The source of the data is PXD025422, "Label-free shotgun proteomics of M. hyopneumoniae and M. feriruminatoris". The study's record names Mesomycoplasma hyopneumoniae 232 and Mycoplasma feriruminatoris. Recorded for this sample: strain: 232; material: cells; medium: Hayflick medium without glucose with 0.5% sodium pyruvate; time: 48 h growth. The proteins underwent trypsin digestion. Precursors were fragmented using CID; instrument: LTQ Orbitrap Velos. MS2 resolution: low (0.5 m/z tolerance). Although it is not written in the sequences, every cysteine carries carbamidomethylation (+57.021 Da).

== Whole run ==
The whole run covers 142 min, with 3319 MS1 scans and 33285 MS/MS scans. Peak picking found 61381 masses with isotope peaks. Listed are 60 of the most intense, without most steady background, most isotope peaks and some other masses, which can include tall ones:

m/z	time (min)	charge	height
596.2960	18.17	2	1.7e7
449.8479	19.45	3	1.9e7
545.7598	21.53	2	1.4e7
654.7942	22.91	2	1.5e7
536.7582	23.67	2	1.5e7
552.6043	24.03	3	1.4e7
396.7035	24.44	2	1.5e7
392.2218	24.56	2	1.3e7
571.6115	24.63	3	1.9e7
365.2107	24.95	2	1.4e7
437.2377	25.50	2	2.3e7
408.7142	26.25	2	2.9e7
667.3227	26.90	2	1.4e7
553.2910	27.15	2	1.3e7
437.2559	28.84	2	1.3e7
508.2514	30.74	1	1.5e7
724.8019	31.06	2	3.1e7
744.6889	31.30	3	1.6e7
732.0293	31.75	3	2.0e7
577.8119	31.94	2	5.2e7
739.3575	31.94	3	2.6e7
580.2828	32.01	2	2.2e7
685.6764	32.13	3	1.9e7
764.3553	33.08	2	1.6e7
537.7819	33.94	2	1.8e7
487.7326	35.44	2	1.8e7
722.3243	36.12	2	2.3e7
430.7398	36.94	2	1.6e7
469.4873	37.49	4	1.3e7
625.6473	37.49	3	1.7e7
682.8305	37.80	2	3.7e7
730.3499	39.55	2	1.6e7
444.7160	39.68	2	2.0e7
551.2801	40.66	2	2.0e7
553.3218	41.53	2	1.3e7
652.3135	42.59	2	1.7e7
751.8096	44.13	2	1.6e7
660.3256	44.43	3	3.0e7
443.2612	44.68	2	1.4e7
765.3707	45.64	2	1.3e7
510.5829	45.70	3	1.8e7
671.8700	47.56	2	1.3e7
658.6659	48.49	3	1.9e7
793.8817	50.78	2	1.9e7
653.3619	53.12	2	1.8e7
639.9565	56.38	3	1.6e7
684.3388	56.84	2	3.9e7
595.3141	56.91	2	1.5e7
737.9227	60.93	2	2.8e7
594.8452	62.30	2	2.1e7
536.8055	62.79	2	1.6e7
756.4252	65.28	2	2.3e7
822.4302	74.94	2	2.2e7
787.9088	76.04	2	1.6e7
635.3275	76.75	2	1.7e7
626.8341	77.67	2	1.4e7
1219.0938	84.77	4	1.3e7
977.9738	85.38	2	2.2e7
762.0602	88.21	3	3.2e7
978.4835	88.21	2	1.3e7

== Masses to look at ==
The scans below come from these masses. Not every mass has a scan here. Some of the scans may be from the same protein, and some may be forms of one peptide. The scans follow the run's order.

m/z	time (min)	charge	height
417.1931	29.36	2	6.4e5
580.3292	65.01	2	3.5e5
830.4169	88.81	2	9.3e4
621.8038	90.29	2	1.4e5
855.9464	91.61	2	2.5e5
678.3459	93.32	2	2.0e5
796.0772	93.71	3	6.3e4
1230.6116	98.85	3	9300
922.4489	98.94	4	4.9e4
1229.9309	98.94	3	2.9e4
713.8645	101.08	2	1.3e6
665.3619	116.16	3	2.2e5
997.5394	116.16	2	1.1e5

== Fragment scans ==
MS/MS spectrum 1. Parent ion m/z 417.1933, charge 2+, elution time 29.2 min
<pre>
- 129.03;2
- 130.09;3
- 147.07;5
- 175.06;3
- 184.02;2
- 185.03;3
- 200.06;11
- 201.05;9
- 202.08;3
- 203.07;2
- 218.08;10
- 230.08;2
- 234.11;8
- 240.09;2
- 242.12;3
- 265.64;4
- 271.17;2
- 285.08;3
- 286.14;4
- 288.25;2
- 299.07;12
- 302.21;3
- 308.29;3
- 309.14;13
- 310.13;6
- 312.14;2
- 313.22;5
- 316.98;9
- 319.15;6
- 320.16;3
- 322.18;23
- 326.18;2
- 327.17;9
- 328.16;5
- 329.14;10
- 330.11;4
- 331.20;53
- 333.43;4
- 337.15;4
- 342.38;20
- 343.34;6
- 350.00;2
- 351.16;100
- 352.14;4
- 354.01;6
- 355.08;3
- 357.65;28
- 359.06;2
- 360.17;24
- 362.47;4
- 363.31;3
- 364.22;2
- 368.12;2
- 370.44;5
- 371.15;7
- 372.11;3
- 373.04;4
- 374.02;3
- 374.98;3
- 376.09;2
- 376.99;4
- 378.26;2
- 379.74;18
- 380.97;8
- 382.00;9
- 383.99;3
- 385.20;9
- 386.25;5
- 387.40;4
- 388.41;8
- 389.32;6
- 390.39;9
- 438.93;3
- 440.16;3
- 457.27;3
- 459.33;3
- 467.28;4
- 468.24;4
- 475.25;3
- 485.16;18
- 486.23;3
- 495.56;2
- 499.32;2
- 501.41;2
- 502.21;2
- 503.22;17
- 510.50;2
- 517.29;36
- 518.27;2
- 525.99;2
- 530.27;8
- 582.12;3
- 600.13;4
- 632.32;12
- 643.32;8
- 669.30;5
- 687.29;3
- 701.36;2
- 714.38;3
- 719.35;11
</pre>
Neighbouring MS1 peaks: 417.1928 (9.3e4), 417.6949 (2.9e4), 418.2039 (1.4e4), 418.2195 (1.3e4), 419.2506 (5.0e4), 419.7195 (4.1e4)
Explained peaks:
351.16	y6-H2O²⁺
331.20	y3
517.29	y4
360.17	y6²⁺
485.16	b5-H2O
503.22	b5
632.32	y5
299.07	b4-H2O
719.35	y6
316.98	b4 or y5²⁺
234.11	y2
669.30	b7-H2O
147.07	y1
313.22	y3-H2O
687.29	b7
486.23	b5-H2O iso1
130.09	y1-NH3
518.27	y4 iso1
499.32	y4-H2O
701.36	y6-H2O
ID: GGSDWPSK, secure

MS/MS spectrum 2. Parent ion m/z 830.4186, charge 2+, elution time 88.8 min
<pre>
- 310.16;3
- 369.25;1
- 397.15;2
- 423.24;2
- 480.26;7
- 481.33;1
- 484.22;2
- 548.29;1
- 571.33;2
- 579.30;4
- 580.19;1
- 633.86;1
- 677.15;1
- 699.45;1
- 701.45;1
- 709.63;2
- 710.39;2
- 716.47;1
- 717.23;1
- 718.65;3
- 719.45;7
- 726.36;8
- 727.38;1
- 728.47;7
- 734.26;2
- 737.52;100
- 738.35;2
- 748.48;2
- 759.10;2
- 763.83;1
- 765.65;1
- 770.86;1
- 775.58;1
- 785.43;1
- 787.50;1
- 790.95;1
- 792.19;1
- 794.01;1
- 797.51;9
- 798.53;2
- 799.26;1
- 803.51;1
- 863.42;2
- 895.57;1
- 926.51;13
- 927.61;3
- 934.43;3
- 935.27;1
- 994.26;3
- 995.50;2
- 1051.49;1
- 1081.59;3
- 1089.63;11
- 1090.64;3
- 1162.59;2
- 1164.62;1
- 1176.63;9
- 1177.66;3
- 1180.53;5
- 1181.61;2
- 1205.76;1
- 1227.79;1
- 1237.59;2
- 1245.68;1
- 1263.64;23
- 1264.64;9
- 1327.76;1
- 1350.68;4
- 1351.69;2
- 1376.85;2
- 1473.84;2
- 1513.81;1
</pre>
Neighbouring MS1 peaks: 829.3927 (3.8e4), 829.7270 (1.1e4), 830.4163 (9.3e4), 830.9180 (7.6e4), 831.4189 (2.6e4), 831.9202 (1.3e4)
Explained peaks:
737.52	y13²⁺
1263.64	y11
926.51	y8
1089.63	y9
797.51	y7
1176.63	y10
1264.64	y11 iso1
726.36	y6
480.26	y4
728.47	y13-H2O²⁺
1180.53	b11
579.30	y5
1350.68	b13
310.16	y2
1081.59	b10
934.43	b9
1177.66	y10 iso1
927.61	y8 iso1
1090.64	y9 iso1
1237.59	b12
423.24	y3
1351.69	b13 iso1
1473.84	y13
863.42	b8
1181.61	b11 iso1
798.53	y7 iso1
727.38	y6 iso1
481.33	y4 iso1
580.19	y5 iso1
935.27	b9 iso1
ID: GEPISSYEAFVGIYK, secure

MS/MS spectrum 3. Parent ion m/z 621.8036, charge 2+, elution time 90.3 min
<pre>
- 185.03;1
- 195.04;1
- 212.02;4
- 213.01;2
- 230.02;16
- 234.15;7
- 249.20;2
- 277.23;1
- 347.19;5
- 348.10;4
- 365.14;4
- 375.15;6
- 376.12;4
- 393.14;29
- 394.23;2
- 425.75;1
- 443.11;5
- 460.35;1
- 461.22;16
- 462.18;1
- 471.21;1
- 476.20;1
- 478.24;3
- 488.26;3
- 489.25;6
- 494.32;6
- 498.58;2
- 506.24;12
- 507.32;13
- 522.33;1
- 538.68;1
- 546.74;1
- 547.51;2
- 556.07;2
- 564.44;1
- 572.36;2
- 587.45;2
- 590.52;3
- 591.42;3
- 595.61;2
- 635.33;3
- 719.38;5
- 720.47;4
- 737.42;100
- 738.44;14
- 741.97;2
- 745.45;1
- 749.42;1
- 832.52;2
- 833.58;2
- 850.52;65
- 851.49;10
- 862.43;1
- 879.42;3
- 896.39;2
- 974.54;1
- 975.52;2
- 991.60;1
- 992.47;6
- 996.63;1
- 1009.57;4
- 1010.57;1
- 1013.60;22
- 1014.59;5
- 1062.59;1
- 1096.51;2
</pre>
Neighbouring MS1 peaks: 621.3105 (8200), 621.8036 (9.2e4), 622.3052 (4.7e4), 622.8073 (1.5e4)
Explained peaks:
737.42	y6
850.52	y7
393.14	b3
1013.60	y8
230.02	b2
738.44	y6 iso1
507.32	y8²⁺
506.24	b4
851.49	y7 iso1
234.15	y2
375.15	b3-H2O
992.47	b8-NH3
494.32	y4
489.25	b4-NH3
347.19	y3
719.38	y6-H2O
1014.59	y8 iso1
212.02	b2-H2O
365.14	a3
1009.57	b8
478.24	a4
635.33	b5
879.42	b7-NH3
488.26	b4-H2O
896.39	b7
1096.51	b9
394.23	b3 iso1
1010.57	b8 iso1
ID: DNYIENFLSK, secure

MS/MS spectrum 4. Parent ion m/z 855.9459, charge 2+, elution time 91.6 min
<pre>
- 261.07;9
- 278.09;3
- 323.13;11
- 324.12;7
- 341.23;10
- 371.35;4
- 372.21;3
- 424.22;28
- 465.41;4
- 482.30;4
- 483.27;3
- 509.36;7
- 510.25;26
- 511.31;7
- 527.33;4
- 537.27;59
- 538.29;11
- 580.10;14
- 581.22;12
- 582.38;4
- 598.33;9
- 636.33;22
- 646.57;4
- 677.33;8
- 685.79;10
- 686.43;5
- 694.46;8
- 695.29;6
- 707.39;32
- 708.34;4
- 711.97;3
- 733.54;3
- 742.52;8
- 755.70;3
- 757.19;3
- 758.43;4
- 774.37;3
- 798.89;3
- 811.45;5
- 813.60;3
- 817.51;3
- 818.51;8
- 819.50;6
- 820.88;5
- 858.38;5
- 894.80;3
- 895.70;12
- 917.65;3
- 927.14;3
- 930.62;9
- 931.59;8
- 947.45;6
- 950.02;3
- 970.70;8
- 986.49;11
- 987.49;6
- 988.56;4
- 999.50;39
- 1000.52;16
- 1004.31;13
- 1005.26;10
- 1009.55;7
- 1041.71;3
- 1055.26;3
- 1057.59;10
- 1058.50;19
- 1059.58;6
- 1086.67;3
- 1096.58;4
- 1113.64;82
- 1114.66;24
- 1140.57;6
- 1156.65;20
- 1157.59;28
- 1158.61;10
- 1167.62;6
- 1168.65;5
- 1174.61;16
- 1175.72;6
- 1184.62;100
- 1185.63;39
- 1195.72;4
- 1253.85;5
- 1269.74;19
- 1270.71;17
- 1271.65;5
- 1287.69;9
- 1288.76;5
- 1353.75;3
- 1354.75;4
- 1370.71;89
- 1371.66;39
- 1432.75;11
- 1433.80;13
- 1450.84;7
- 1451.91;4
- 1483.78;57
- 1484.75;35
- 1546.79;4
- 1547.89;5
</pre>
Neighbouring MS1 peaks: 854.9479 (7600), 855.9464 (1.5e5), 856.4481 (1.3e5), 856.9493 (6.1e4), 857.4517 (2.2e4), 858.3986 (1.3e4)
Explained peaks:
1184.62	y10
1370.71	y11
1113.64	y9
537.27	y4
1483.78	y12
999.50	y8
1185.63	y10 iso1
1371.66	y11 iso1
1484.75	y12 iso1
707.39	y6
1157.59	b10-NH3
424.22	y3
510.25	b4-NH3
1114.66	y9 iso1
636.33	y5
1156.65	b10-H2O
1269.74	b11-H2O
1058.50	b9-NH3
1270.71	b11-H2O iso1
1174.61	b10
1000.52	y8 iso1
1433.80	b12-NH3
986.49	b8-H2O
1432.75	b12-H2O
538.29	y4 iso1
323.13	b3-H2O
1057.59	b9-H2O
341.23	b3
1158.61	b10-NH3 iso1
685.79	y11²⁺
598.33	b5
261.07	y2
1287.69	b11
742.52	y12²⁺
694.46	b6-H2O
818.51	y7-H2O
511.31	b4-NH3 iso1
509.36	b4-H2O
1450.84	b12
1175.72	b10 iso1
1167.62	y10-NH3
1059.58	b9-NH3 iso1
1168.65	y10-NH3 iso1
858.38	b7-NH3
1288.76	b11 iso1
1546.79	b13-H2O
708.34	y6 iso1
1096.58	y9-NH3
527.33	b4
1451.91	b12 iso1
ID: QVIWANYEAVLYNK, secure

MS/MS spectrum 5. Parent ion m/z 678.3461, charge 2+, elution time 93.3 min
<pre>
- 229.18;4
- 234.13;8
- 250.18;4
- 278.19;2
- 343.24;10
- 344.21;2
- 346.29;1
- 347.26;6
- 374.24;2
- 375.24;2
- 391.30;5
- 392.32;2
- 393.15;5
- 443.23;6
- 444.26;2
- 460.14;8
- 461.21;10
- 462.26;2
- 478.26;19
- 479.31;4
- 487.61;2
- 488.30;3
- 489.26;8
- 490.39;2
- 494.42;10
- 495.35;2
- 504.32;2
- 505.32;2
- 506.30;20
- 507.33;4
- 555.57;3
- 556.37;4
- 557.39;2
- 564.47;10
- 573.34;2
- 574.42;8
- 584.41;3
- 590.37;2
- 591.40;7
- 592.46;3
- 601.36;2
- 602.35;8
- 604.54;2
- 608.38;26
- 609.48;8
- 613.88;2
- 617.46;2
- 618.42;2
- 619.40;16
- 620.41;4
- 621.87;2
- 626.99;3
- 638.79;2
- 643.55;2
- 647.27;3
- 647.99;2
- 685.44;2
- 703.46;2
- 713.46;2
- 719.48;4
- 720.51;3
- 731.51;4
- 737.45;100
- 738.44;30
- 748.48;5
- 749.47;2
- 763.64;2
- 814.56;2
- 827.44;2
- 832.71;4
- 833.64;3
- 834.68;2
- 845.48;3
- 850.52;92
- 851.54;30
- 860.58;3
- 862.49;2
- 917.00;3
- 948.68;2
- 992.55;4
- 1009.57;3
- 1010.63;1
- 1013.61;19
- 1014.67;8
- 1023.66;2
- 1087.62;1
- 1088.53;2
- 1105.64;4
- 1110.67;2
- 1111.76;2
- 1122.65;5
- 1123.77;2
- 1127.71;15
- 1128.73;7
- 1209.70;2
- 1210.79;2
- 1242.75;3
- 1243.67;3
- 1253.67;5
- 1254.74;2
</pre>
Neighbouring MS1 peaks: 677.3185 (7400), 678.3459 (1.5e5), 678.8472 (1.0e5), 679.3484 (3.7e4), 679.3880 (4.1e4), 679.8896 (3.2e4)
Compared with scan 3, this peptide measures about 113.09 Da heavier. The peaks in common include scan 3's y2, y3, y4, y6, y7 and y8. Shifted by that mass: that scan's b2 to 343.24 (b3 here), b3 to 506.30 (b4 here), b4 to 619.40 (b5 here), b5 to 748.48 (b6 here), b7 to 1009.57 (b8 here).
Explained peaks:
737.45	y6
850.52	y7
738.44	y6 iso1
851.54	y7 iso1
608.38	y5
506.30	b4
478.26	a4
1013.61	y8
619.40	b5
1127.71	y9
343.24	b3
564.47	y9²⁺
494.42	y4
602.35	b5-NH3
609.48	y5 iso1
489.26	b4-NH3
1014.67	y8 iso1
234.13	y2
1128.73	y9 iso1
347.26	y3
748.48	b6
1122.65	b9
1105.64	b9-NH3
719.48	y6-H2O
992.55	b8-NH3
229.18	b2
620.41	b5 iso1
1242.75	y10
1243.67	y10 iso1
1009.57	b8
488.30	b4-H2O
845.48	b7-NH3
862.49	b7
749.47	b6 iso1
1110.67	y9-NH3
495.35	y4 iso1
1123.77	b9 iso1
490.39	b4-NH3 iso1
1111.76	y9-NH3 iso1
1010.63	b8 iso1
ID: LDNYIENFLSK, secure

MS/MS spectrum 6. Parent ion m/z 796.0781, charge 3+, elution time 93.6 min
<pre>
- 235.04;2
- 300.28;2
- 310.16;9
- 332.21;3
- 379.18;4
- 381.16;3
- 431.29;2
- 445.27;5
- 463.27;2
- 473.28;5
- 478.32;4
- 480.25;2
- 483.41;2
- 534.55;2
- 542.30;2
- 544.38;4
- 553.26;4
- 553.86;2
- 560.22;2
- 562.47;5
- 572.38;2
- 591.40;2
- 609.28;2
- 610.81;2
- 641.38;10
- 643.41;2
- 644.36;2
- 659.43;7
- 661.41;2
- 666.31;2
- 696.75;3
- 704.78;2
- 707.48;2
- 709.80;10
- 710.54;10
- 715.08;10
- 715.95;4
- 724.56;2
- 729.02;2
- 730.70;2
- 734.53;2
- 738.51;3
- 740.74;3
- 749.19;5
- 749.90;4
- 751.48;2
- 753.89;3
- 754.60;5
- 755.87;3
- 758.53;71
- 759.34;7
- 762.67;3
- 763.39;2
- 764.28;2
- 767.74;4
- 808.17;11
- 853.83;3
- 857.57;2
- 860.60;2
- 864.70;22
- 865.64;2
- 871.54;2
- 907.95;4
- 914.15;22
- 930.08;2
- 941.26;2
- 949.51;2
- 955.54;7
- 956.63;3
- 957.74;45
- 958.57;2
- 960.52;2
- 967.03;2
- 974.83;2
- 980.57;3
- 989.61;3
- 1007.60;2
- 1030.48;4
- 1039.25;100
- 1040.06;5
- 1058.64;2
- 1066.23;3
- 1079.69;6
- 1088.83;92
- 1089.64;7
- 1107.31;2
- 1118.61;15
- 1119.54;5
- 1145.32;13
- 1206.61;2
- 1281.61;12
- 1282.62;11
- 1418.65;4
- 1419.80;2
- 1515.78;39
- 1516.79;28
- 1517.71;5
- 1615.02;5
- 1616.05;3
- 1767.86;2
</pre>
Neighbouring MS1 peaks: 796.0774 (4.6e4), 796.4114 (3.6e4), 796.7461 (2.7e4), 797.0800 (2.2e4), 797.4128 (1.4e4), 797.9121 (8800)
Explained peaks:
1039.25	y16²⁺ or b17²⁺
1088.83	y17²⁺
758.53	y11²⁺
957.74	y15²⁺
1515.78	y11
1516.79	y11 iso1
914.15	y14²⁺
864.70	y13²⁺
1118.61	y8
1145.32	y18²⁺
1281.61	y9
1282.62	y9 iso1
808.17	y12²⁺
641.38	y9²⁺ or b6-H2O
709.80	y10²⁺
310.16	y2
659.43	b6
955.54	y7
754.60	b7-H2O
1119.54	y8 iso1
473.28	b4
478.32	y7²⁺
544.38	b10-H2O²⁺
1418.65	y10
907.95	b15²⁺
980.57	b16-H2O²⁺
956.63	y7 iso1
989.61	b16²⁺
871.54	b8
1419.80	y10 iso1
542.30	b5-H2O
572.38	y4
ID: PLVYSVIVPHYYYGYYVYK, secure

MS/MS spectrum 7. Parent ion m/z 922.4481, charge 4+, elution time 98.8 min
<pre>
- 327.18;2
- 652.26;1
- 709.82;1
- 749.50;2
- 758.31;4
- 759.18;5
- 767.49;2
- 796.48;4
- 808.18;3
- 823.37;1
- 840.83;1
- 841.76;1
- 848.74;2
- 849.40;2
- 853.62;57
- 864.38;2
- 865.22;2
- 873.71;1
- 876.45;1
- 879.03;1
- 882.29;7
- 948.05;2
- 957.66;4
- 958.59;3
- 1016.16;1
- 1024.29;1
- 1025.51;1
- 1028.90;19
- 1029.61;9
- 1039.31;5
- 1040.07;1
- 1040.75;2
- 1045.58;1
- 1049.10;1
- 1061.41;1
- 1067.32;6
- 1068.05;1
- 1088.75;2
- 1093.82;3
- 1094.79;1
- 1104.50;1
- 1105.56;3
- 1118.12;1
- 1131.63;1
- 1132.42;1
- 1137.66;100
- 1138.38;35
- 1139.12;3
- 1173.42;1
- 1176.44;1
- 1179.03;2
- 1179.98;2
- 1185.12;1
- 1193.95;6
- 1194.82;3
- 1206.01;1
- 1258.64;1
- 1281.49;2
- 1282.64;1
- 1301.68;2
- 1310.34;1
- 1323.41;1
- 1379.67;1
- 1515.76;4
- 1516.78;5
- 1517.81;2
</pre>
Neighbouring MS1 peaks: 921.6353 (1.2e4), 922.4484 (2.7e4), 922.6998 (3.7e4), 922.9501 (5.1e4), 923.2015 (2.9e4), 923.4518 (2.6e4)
Against scan 6, the neutral mass is about 1300.55 Da heavier. Recurring here: that scan's y11, y12²⁺, y15²⁺ and y17²⁺.
Explained peaks:
1137.66	y28³⁺
1028.90	y25³⁺
1029.61	y16-H2O²⁺
1193.95	y19²⁺
1515.76	y11
957.66	y15²⁺
808.18	y12²⁺
1088.75	y17²⁺
ID: YNPNDPLDDEKPLVYSVIVPHYYYGYYVYK, secure

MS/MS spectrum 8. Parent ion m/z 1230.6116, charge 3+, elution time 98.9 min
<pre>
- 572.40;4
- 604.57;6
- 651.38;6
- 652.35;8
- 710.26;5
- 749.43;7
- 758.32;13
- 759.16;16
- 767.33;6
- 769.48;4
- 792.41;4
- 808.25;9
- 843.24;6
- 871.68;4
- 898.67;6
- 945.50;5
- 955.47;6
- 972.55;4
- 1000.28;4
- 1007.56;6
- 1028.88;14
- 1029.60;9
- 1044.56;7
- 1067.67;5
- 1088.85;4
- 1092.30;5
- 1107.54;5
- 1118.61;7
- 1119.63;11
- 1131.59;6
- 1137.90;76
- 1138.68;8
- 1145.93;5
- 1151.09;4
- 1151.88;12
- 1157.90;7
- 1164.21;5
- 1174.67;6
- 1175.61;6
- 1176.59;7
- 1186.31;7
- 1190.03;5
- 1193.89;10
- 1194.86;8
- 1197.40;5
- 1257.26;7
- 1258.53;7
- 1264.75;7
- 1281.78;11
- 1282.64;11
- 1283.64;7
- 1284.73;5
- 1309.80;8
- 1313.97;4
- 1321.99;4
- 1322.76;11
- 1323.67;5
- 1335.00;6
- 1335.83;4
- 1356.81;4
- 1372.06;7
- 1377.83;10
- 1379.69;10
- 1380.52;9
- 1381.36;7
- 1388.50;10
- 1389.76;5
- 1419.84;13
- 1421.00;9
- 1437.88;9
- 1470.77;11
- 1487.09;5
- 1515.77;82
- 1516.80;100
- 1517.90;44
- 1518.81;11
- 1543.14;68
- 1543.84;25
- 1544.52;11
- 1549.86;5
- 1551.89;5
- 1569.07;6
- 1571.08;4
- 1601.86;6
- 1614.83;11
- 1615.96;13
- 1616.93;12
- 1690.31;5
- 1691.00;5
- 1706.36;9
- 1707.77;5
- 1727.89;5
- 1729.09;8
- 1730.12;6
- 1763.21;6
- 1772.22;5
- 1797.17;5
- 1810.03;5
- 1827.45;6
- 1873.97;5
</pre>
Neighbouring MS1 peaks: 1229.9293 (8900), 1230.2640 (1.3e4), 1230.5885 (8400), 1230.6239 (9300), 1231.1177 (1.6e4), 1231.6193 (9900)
Explained peaks:
1515.77	y11
1028.88	y25³⁺ or b18-NH3²⁺
1615.96	y12 iso1
1614.83	y12
1281.78	y9
1282.64	y9 iso1
1379.69	y22²⁺
1193.89	y19²⁺
808.25	y12²⁺
1118.61	y8
1044.56	b9
955.47	y7
1727.89	y13
572.40	y4
792.41	y6
ID: YNPNDPLDDEKPLVYSVIVPHYYYGYYVYK with an M+3 precursor, favoured

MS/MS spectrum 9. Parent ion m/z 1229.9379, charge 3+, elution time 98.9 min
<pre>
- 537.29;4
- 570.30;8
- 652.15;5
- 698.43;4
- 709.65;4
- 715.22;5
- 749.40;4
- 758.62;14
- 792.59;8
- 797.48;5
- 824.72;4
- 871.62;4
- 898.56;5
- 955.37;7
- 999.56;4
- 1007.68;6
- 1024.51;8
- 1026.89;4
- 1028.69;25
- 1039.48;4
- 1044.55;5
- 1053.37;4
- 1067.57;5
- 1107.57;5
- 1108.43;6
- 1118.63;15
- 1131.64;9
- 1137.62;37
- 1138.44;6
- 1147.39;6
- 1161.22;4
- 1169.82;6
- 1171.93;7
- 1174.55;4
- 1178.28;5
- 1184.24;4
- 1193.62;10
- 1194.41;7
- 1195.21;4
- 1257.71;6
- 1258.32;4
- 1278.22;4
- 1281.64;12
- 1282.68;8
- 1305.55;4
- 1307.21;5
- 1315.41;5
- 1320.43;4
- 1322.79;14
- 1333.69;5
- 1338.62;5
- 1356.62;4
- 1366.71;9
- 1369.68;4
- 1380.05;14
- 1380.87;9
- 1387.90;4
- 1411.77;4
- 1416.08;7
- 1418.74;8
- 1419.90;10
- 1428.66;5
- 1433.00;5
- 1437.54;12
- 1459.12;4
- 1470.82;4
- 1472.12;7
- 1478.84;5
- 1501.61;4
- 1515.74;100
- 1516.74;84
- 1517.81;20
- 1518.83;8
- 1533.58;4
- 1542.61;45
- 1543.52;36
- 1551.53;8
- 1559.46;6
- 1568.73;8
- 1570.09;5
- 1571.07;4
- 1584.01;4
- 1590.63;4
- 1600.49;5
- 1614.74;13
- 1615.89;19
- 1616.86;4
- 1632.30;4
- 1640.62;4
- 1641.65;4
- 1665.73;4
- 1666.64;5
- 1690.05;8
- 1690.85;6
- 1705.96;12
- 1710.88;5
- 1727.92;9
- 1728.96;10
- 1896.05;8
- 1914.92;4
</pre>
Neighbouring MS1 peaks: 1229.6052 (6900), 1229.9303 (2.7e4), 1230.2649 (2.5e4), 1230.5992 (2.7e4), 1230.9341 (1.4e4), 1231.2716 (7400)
Explained peaks:
1515.74	y11
1516.74	y11 iso1
1542.61	y25²⁺
1137.62	y28³⁺
1118.63	y8
758.62	y11²⁺
1380.05	y22²⁺
1614.74	y12
1281.64	y9
1437.54	y23²⁺
1728.96	y13 iso1
1193.62	y19²⁺
1727.92	y13
1366.71	b23²⁺
1282.68	y9 iso1
1418.74	y10
1257.71	y20²⁺
1710.88	y13-NH3
1044.55	b9
ID: YNPNDPLDDEKPLVYSVIVPHYYYGYYVYK with an M+1 precursor, uncertain / YNPN[+0.9840]DPLDDEKPLVYSVIVPHYYYGYYVYK, outside chance
A deamidated peptide is hard to tell from a heavier isotope of the unmodified one.

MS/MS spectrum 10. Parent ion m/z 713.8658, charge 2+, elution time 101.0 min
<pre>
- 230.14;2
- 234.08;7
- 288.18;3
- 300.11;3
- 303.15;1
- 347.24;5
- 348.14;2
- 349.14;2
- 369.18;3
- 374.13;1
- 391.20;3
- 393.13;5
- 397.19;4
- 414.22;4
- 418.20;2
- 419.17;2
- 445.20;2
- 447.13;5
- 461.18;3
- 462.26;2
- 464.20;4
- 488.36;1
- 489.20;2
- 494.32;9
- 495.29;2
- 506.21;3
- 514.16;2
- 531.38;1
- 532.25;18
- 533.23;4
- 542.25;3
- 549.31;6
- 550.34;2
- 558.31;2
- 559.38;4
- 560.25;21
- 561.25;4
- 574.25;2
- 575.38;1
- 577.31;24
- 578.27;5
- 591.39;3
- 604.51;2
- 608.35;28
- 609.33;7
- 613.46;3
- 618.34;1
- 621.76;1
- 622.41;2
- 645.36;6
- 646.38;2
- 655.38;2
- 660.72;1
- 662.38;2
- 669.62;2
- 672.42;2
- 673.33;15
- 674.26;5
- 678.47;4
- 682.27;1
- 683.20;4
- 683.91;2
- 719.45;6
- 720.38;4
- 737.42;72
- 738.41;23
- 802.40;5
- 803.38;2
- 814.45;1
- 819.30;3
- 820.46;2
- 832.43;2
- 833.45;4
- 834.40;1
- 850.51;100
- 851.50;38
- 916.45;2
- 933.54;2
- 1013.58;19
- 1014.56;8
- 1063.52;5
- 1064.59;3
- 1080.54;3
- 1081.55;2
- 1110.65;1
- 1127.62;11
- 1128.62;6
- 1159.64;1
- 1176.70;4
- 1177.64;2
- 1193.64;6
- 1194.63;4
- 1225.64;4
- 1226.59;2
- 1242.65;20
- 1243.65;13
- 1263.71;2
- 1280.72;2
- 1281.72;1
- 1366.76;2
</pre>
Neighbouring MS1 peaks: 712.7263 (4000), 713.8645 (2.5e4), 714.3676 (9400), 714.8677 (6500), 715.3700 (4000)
Relative to scan 5, the neutral mass is about 71.04 Da heavier. Recurring here: scan 5's y3, y4, y5, y6, y7, y8, y9 and y10. Shifted by that mass: that scan's b2 to 300.11 (b3 here), b3 to 414.22 (b4 here), b4 to 577.31 (b5 here), b6 to 819.30 (b7 here), b8 to 1080.54 (b9 here).
Explained peaks:
850.51	y7
737.42	y6
851.50	y7 iso1
608.35	y5
577.31	b5
738.41	y6 iso1
560.25	b5-NH3
1242.65	y10
1013.58	y8
673.33	b6-NH3
1243.65	y10 iso1
1127.62	y9
494.32	y4
1014.56	y8 iso1
234.08	y2
609.33	y5 iso1
1128.62	y9 iso1
549.31	a5
1193.64	b10
719.45	y6-H2O
347.24	y3
578.27	b5 iso1
1063.52	b9-NH3
674.26	b6-NH3 iso1
802.40	b7-NH3
678.47	y11²⁺
1225.64	y10-NH3
833.45	y7-NH3
397.19	b4-NH3
561.25	b5-NH3 iso1
1194.63	b10 iso1
559.38	b5-H2O
414.22	b4
819.30	b7
1080.54	b9
300.11	b3
1064.59	b9-NH3 iso1
591.39	y5-NH3
1226.59	y10-NH3 iso1
662.38	a6
495.29	y4 iso1
916.45	b8-NH3
820.46	b7 iso1
803.38	b7-NH3 iso1
1081.55	b9 iso1
834.40	y7-NH3 iso1
ID: ALDNYIENFLSK, secure

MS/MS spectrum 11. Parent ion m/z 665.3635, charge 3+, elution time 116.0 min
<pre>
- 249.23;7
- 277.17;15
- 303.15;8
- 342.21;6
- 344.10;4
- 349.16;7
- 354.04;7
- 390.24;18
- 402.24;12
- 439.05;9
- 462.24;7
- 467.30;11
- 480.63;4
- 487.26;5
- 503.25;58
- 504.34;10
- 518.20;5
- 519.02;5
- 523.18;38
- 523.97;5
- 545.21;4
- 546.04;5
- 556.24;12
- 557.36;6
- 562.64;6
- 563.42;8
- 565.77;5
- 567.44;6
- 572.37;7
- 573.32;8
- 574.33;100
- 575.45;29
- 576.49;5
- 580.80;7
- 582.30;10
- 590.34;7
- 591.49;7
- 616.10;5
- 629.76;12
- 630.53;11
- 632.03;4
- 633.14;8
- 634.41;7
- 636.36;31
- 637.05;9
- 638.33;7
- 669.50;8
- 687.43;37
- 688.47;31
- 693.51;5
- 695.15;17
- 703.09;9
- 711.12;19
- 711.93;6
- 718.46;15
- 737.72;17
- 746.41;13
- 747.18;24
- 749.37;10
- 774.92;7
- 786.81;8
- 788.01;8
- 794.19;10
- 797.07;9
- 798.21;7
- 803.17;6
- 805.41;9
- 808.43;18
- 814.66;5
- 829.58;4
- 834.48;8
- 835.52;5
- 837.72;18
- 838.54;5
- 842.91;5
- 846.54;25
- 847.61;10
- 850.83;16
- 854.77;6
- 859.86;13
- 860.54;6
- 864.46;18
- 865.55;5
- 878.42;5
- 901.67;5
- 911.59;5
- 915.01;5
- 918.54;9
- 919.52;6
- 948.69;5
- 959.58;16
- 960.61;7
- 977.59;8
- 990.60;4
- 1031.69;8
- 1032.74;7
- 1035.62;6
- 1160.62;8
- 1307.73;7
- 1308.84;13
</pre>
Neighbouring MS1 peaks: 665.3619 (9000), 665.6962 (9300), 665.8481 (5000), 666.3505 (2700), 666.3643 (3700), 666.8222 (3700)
Explained peaks:
574.33	y5
503.25	y4 or b4
687.43	y6
575.45	y5 iso1
846.54	b7 or b15²⁺
711.12	b12²⁺
837.72	b15-H2O²⁺
390.24	b3
959.58	b8
718.46	b6
277.17	b2
746.41	y13²⁺ or b13²⁺
859.86	y15²⁺
402.24	y3
794.19	y14-H2O²⁺
797.07	b14²⁺
703.09	y12²⁺
1160.62	b10
788.01	b14-H2O²⁺
834.48	y7
669.50	y6-H2O
303.15	y2
1307.73	b11
590.34	b5
960.61	b8 iso1
580.80	b10²⁺
249.23	a2
1035.62	y9
803.17	y14²⁺
948.69	y8
ID: FEILSQQISNFIATVQR, secure

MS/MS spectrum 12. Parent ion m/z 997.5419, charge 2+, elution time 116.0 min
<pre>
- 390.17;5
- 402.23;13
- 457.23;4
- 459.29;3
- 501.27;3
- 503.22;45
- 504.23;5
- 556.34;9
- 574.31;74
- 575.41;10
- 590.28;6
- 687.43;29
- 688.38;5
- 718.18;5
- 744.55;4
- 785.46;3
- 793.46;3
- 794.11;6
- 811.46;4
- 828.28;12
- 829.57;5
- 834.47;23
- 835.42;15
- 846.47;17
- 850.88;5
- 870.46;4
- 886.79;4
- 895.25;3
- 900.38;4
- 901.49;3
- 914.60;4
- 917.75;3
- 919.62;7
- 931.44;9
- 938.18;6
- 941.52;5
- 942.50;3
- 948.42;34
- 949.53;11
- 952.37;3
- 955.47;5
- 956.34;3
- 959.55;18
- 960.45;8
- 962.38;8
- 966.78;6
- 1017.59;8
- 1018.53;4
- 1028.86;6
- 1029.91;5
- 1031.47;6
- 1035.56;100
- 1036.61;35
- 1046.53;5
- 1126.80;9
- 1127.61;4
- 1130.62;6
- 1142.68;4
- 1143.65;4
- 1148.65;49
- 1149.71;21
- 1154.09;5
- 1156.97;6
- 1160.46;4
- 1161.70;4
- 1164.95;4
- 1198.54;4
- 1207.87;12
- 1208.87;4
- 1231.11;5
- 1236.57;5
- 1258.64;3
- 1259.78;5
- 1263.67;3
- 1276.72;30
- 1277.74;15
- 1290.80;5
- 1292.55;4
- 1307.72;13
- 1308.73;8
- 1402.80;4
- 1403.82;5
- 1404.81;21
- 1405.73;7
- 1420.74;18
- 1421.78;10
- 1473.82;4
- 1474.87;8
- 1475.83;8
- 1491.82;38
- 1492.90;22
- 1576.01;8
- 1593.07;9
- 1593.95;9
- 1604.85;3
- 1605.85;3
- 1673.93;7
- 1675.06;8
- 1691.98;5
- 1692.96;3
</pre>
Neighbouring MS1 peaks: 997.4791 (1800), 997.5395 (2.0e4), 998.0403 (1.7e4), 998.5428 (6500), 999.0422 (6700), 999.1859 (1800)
Same neutral mass as scan 11, in a different charge state and at about the same time. The peaks in common include scan 11's b8, b11, y3, y5, y6, y7, y8 and y9.
Explained peaks:
1035.56	y9
574.31	y5
1148.65	y10
503.22	y4 or b4
1491.82	y13
1036.61	y9 iso1
948.42	y8
1276.72	y11
687.43	y6
834.47	y7
1492.90	y13 iso1
1149.71	y10 iso1
1404.81	y12
959.55	b8
1420.74	b12
846.47	b7
1277.74	y11 iso1
835.42	y7 iso1
402.23	y3
1307.72	b11
828.28	b7-H2O
949.53	y8 iso1
575.41	y5 iso1
1421.78	b12 iso1
556.34	y5-H2O
931.44	y8-NH3 or a8
1308.73	b11 iso1
1017.59	y9-H2O
960.45	b8 iso1
1675.06	b15-H2O iso1
1673.93	b15-H2O
1405.73	y12 iso1
1130.62	y10-H2O
590.28	b5
1691.98	b15
390.17	b3
1046.53	b9
1259.78	y11-NH3
1403.82	b12-NH3
941.52	b8-H2O
688.38	y6 iso1
1142.68	b10-H2O
1402.80	b12-H2O
1604.85	y14
1692.96	b15 iso1
1258.64	y11-H2O
1605.85	y14 iso1
ID: FEILSQQISNFIATVQR, secure

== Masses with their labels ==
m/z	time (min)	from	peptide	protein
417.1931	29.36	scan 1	GGSDWPSK	pepF
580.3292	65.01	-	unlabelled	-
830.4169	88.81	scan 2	GEPISSYEAFVGIYK	pepF
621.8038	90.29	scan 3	DNYIENFLSK	pepF
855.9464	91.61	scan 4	QVIWANYEAVLYNK	pepF
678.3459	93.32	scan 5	LDNYIENFLSK	pepF
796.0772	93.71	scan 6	PLVYSVIVPHYYYGYYVYK	pepF
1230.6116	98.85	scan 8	YNPNDPLDDEKPLVYSVIVPHYYYGYYVYK with an M+3 precursor (uncertain)	pepF, if the peptide is right
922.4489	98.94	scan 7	YNPNDPLDDEKPLVYSVIVPHYYYGYYVYK	pepF
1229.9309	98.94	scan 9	YNPNDPLDDEKPLVYSVIVPHYYYGYYVYK with an M+1 precursor (uncertain)	pepF
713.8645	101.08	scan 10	ALDNYIENFLSK	pepF
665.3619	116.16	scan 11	FEILSQQISNFIATVQR	pepF
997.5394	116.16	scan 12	FEILSQQISNFIATVQR	pepF

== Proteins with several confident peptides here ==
- Scans 1, 2, 3, 4, 5, 6, 7, 9, 10, 11 and 12: 9 peptides of Oligopeptidase F (pepF, Q600D5, Mesomycoplasma hyopneumoniae). These scans cover residues 442-472, 476-490, 496-525 and 547-566 of its 607 residues. Scan 8 may belong here too.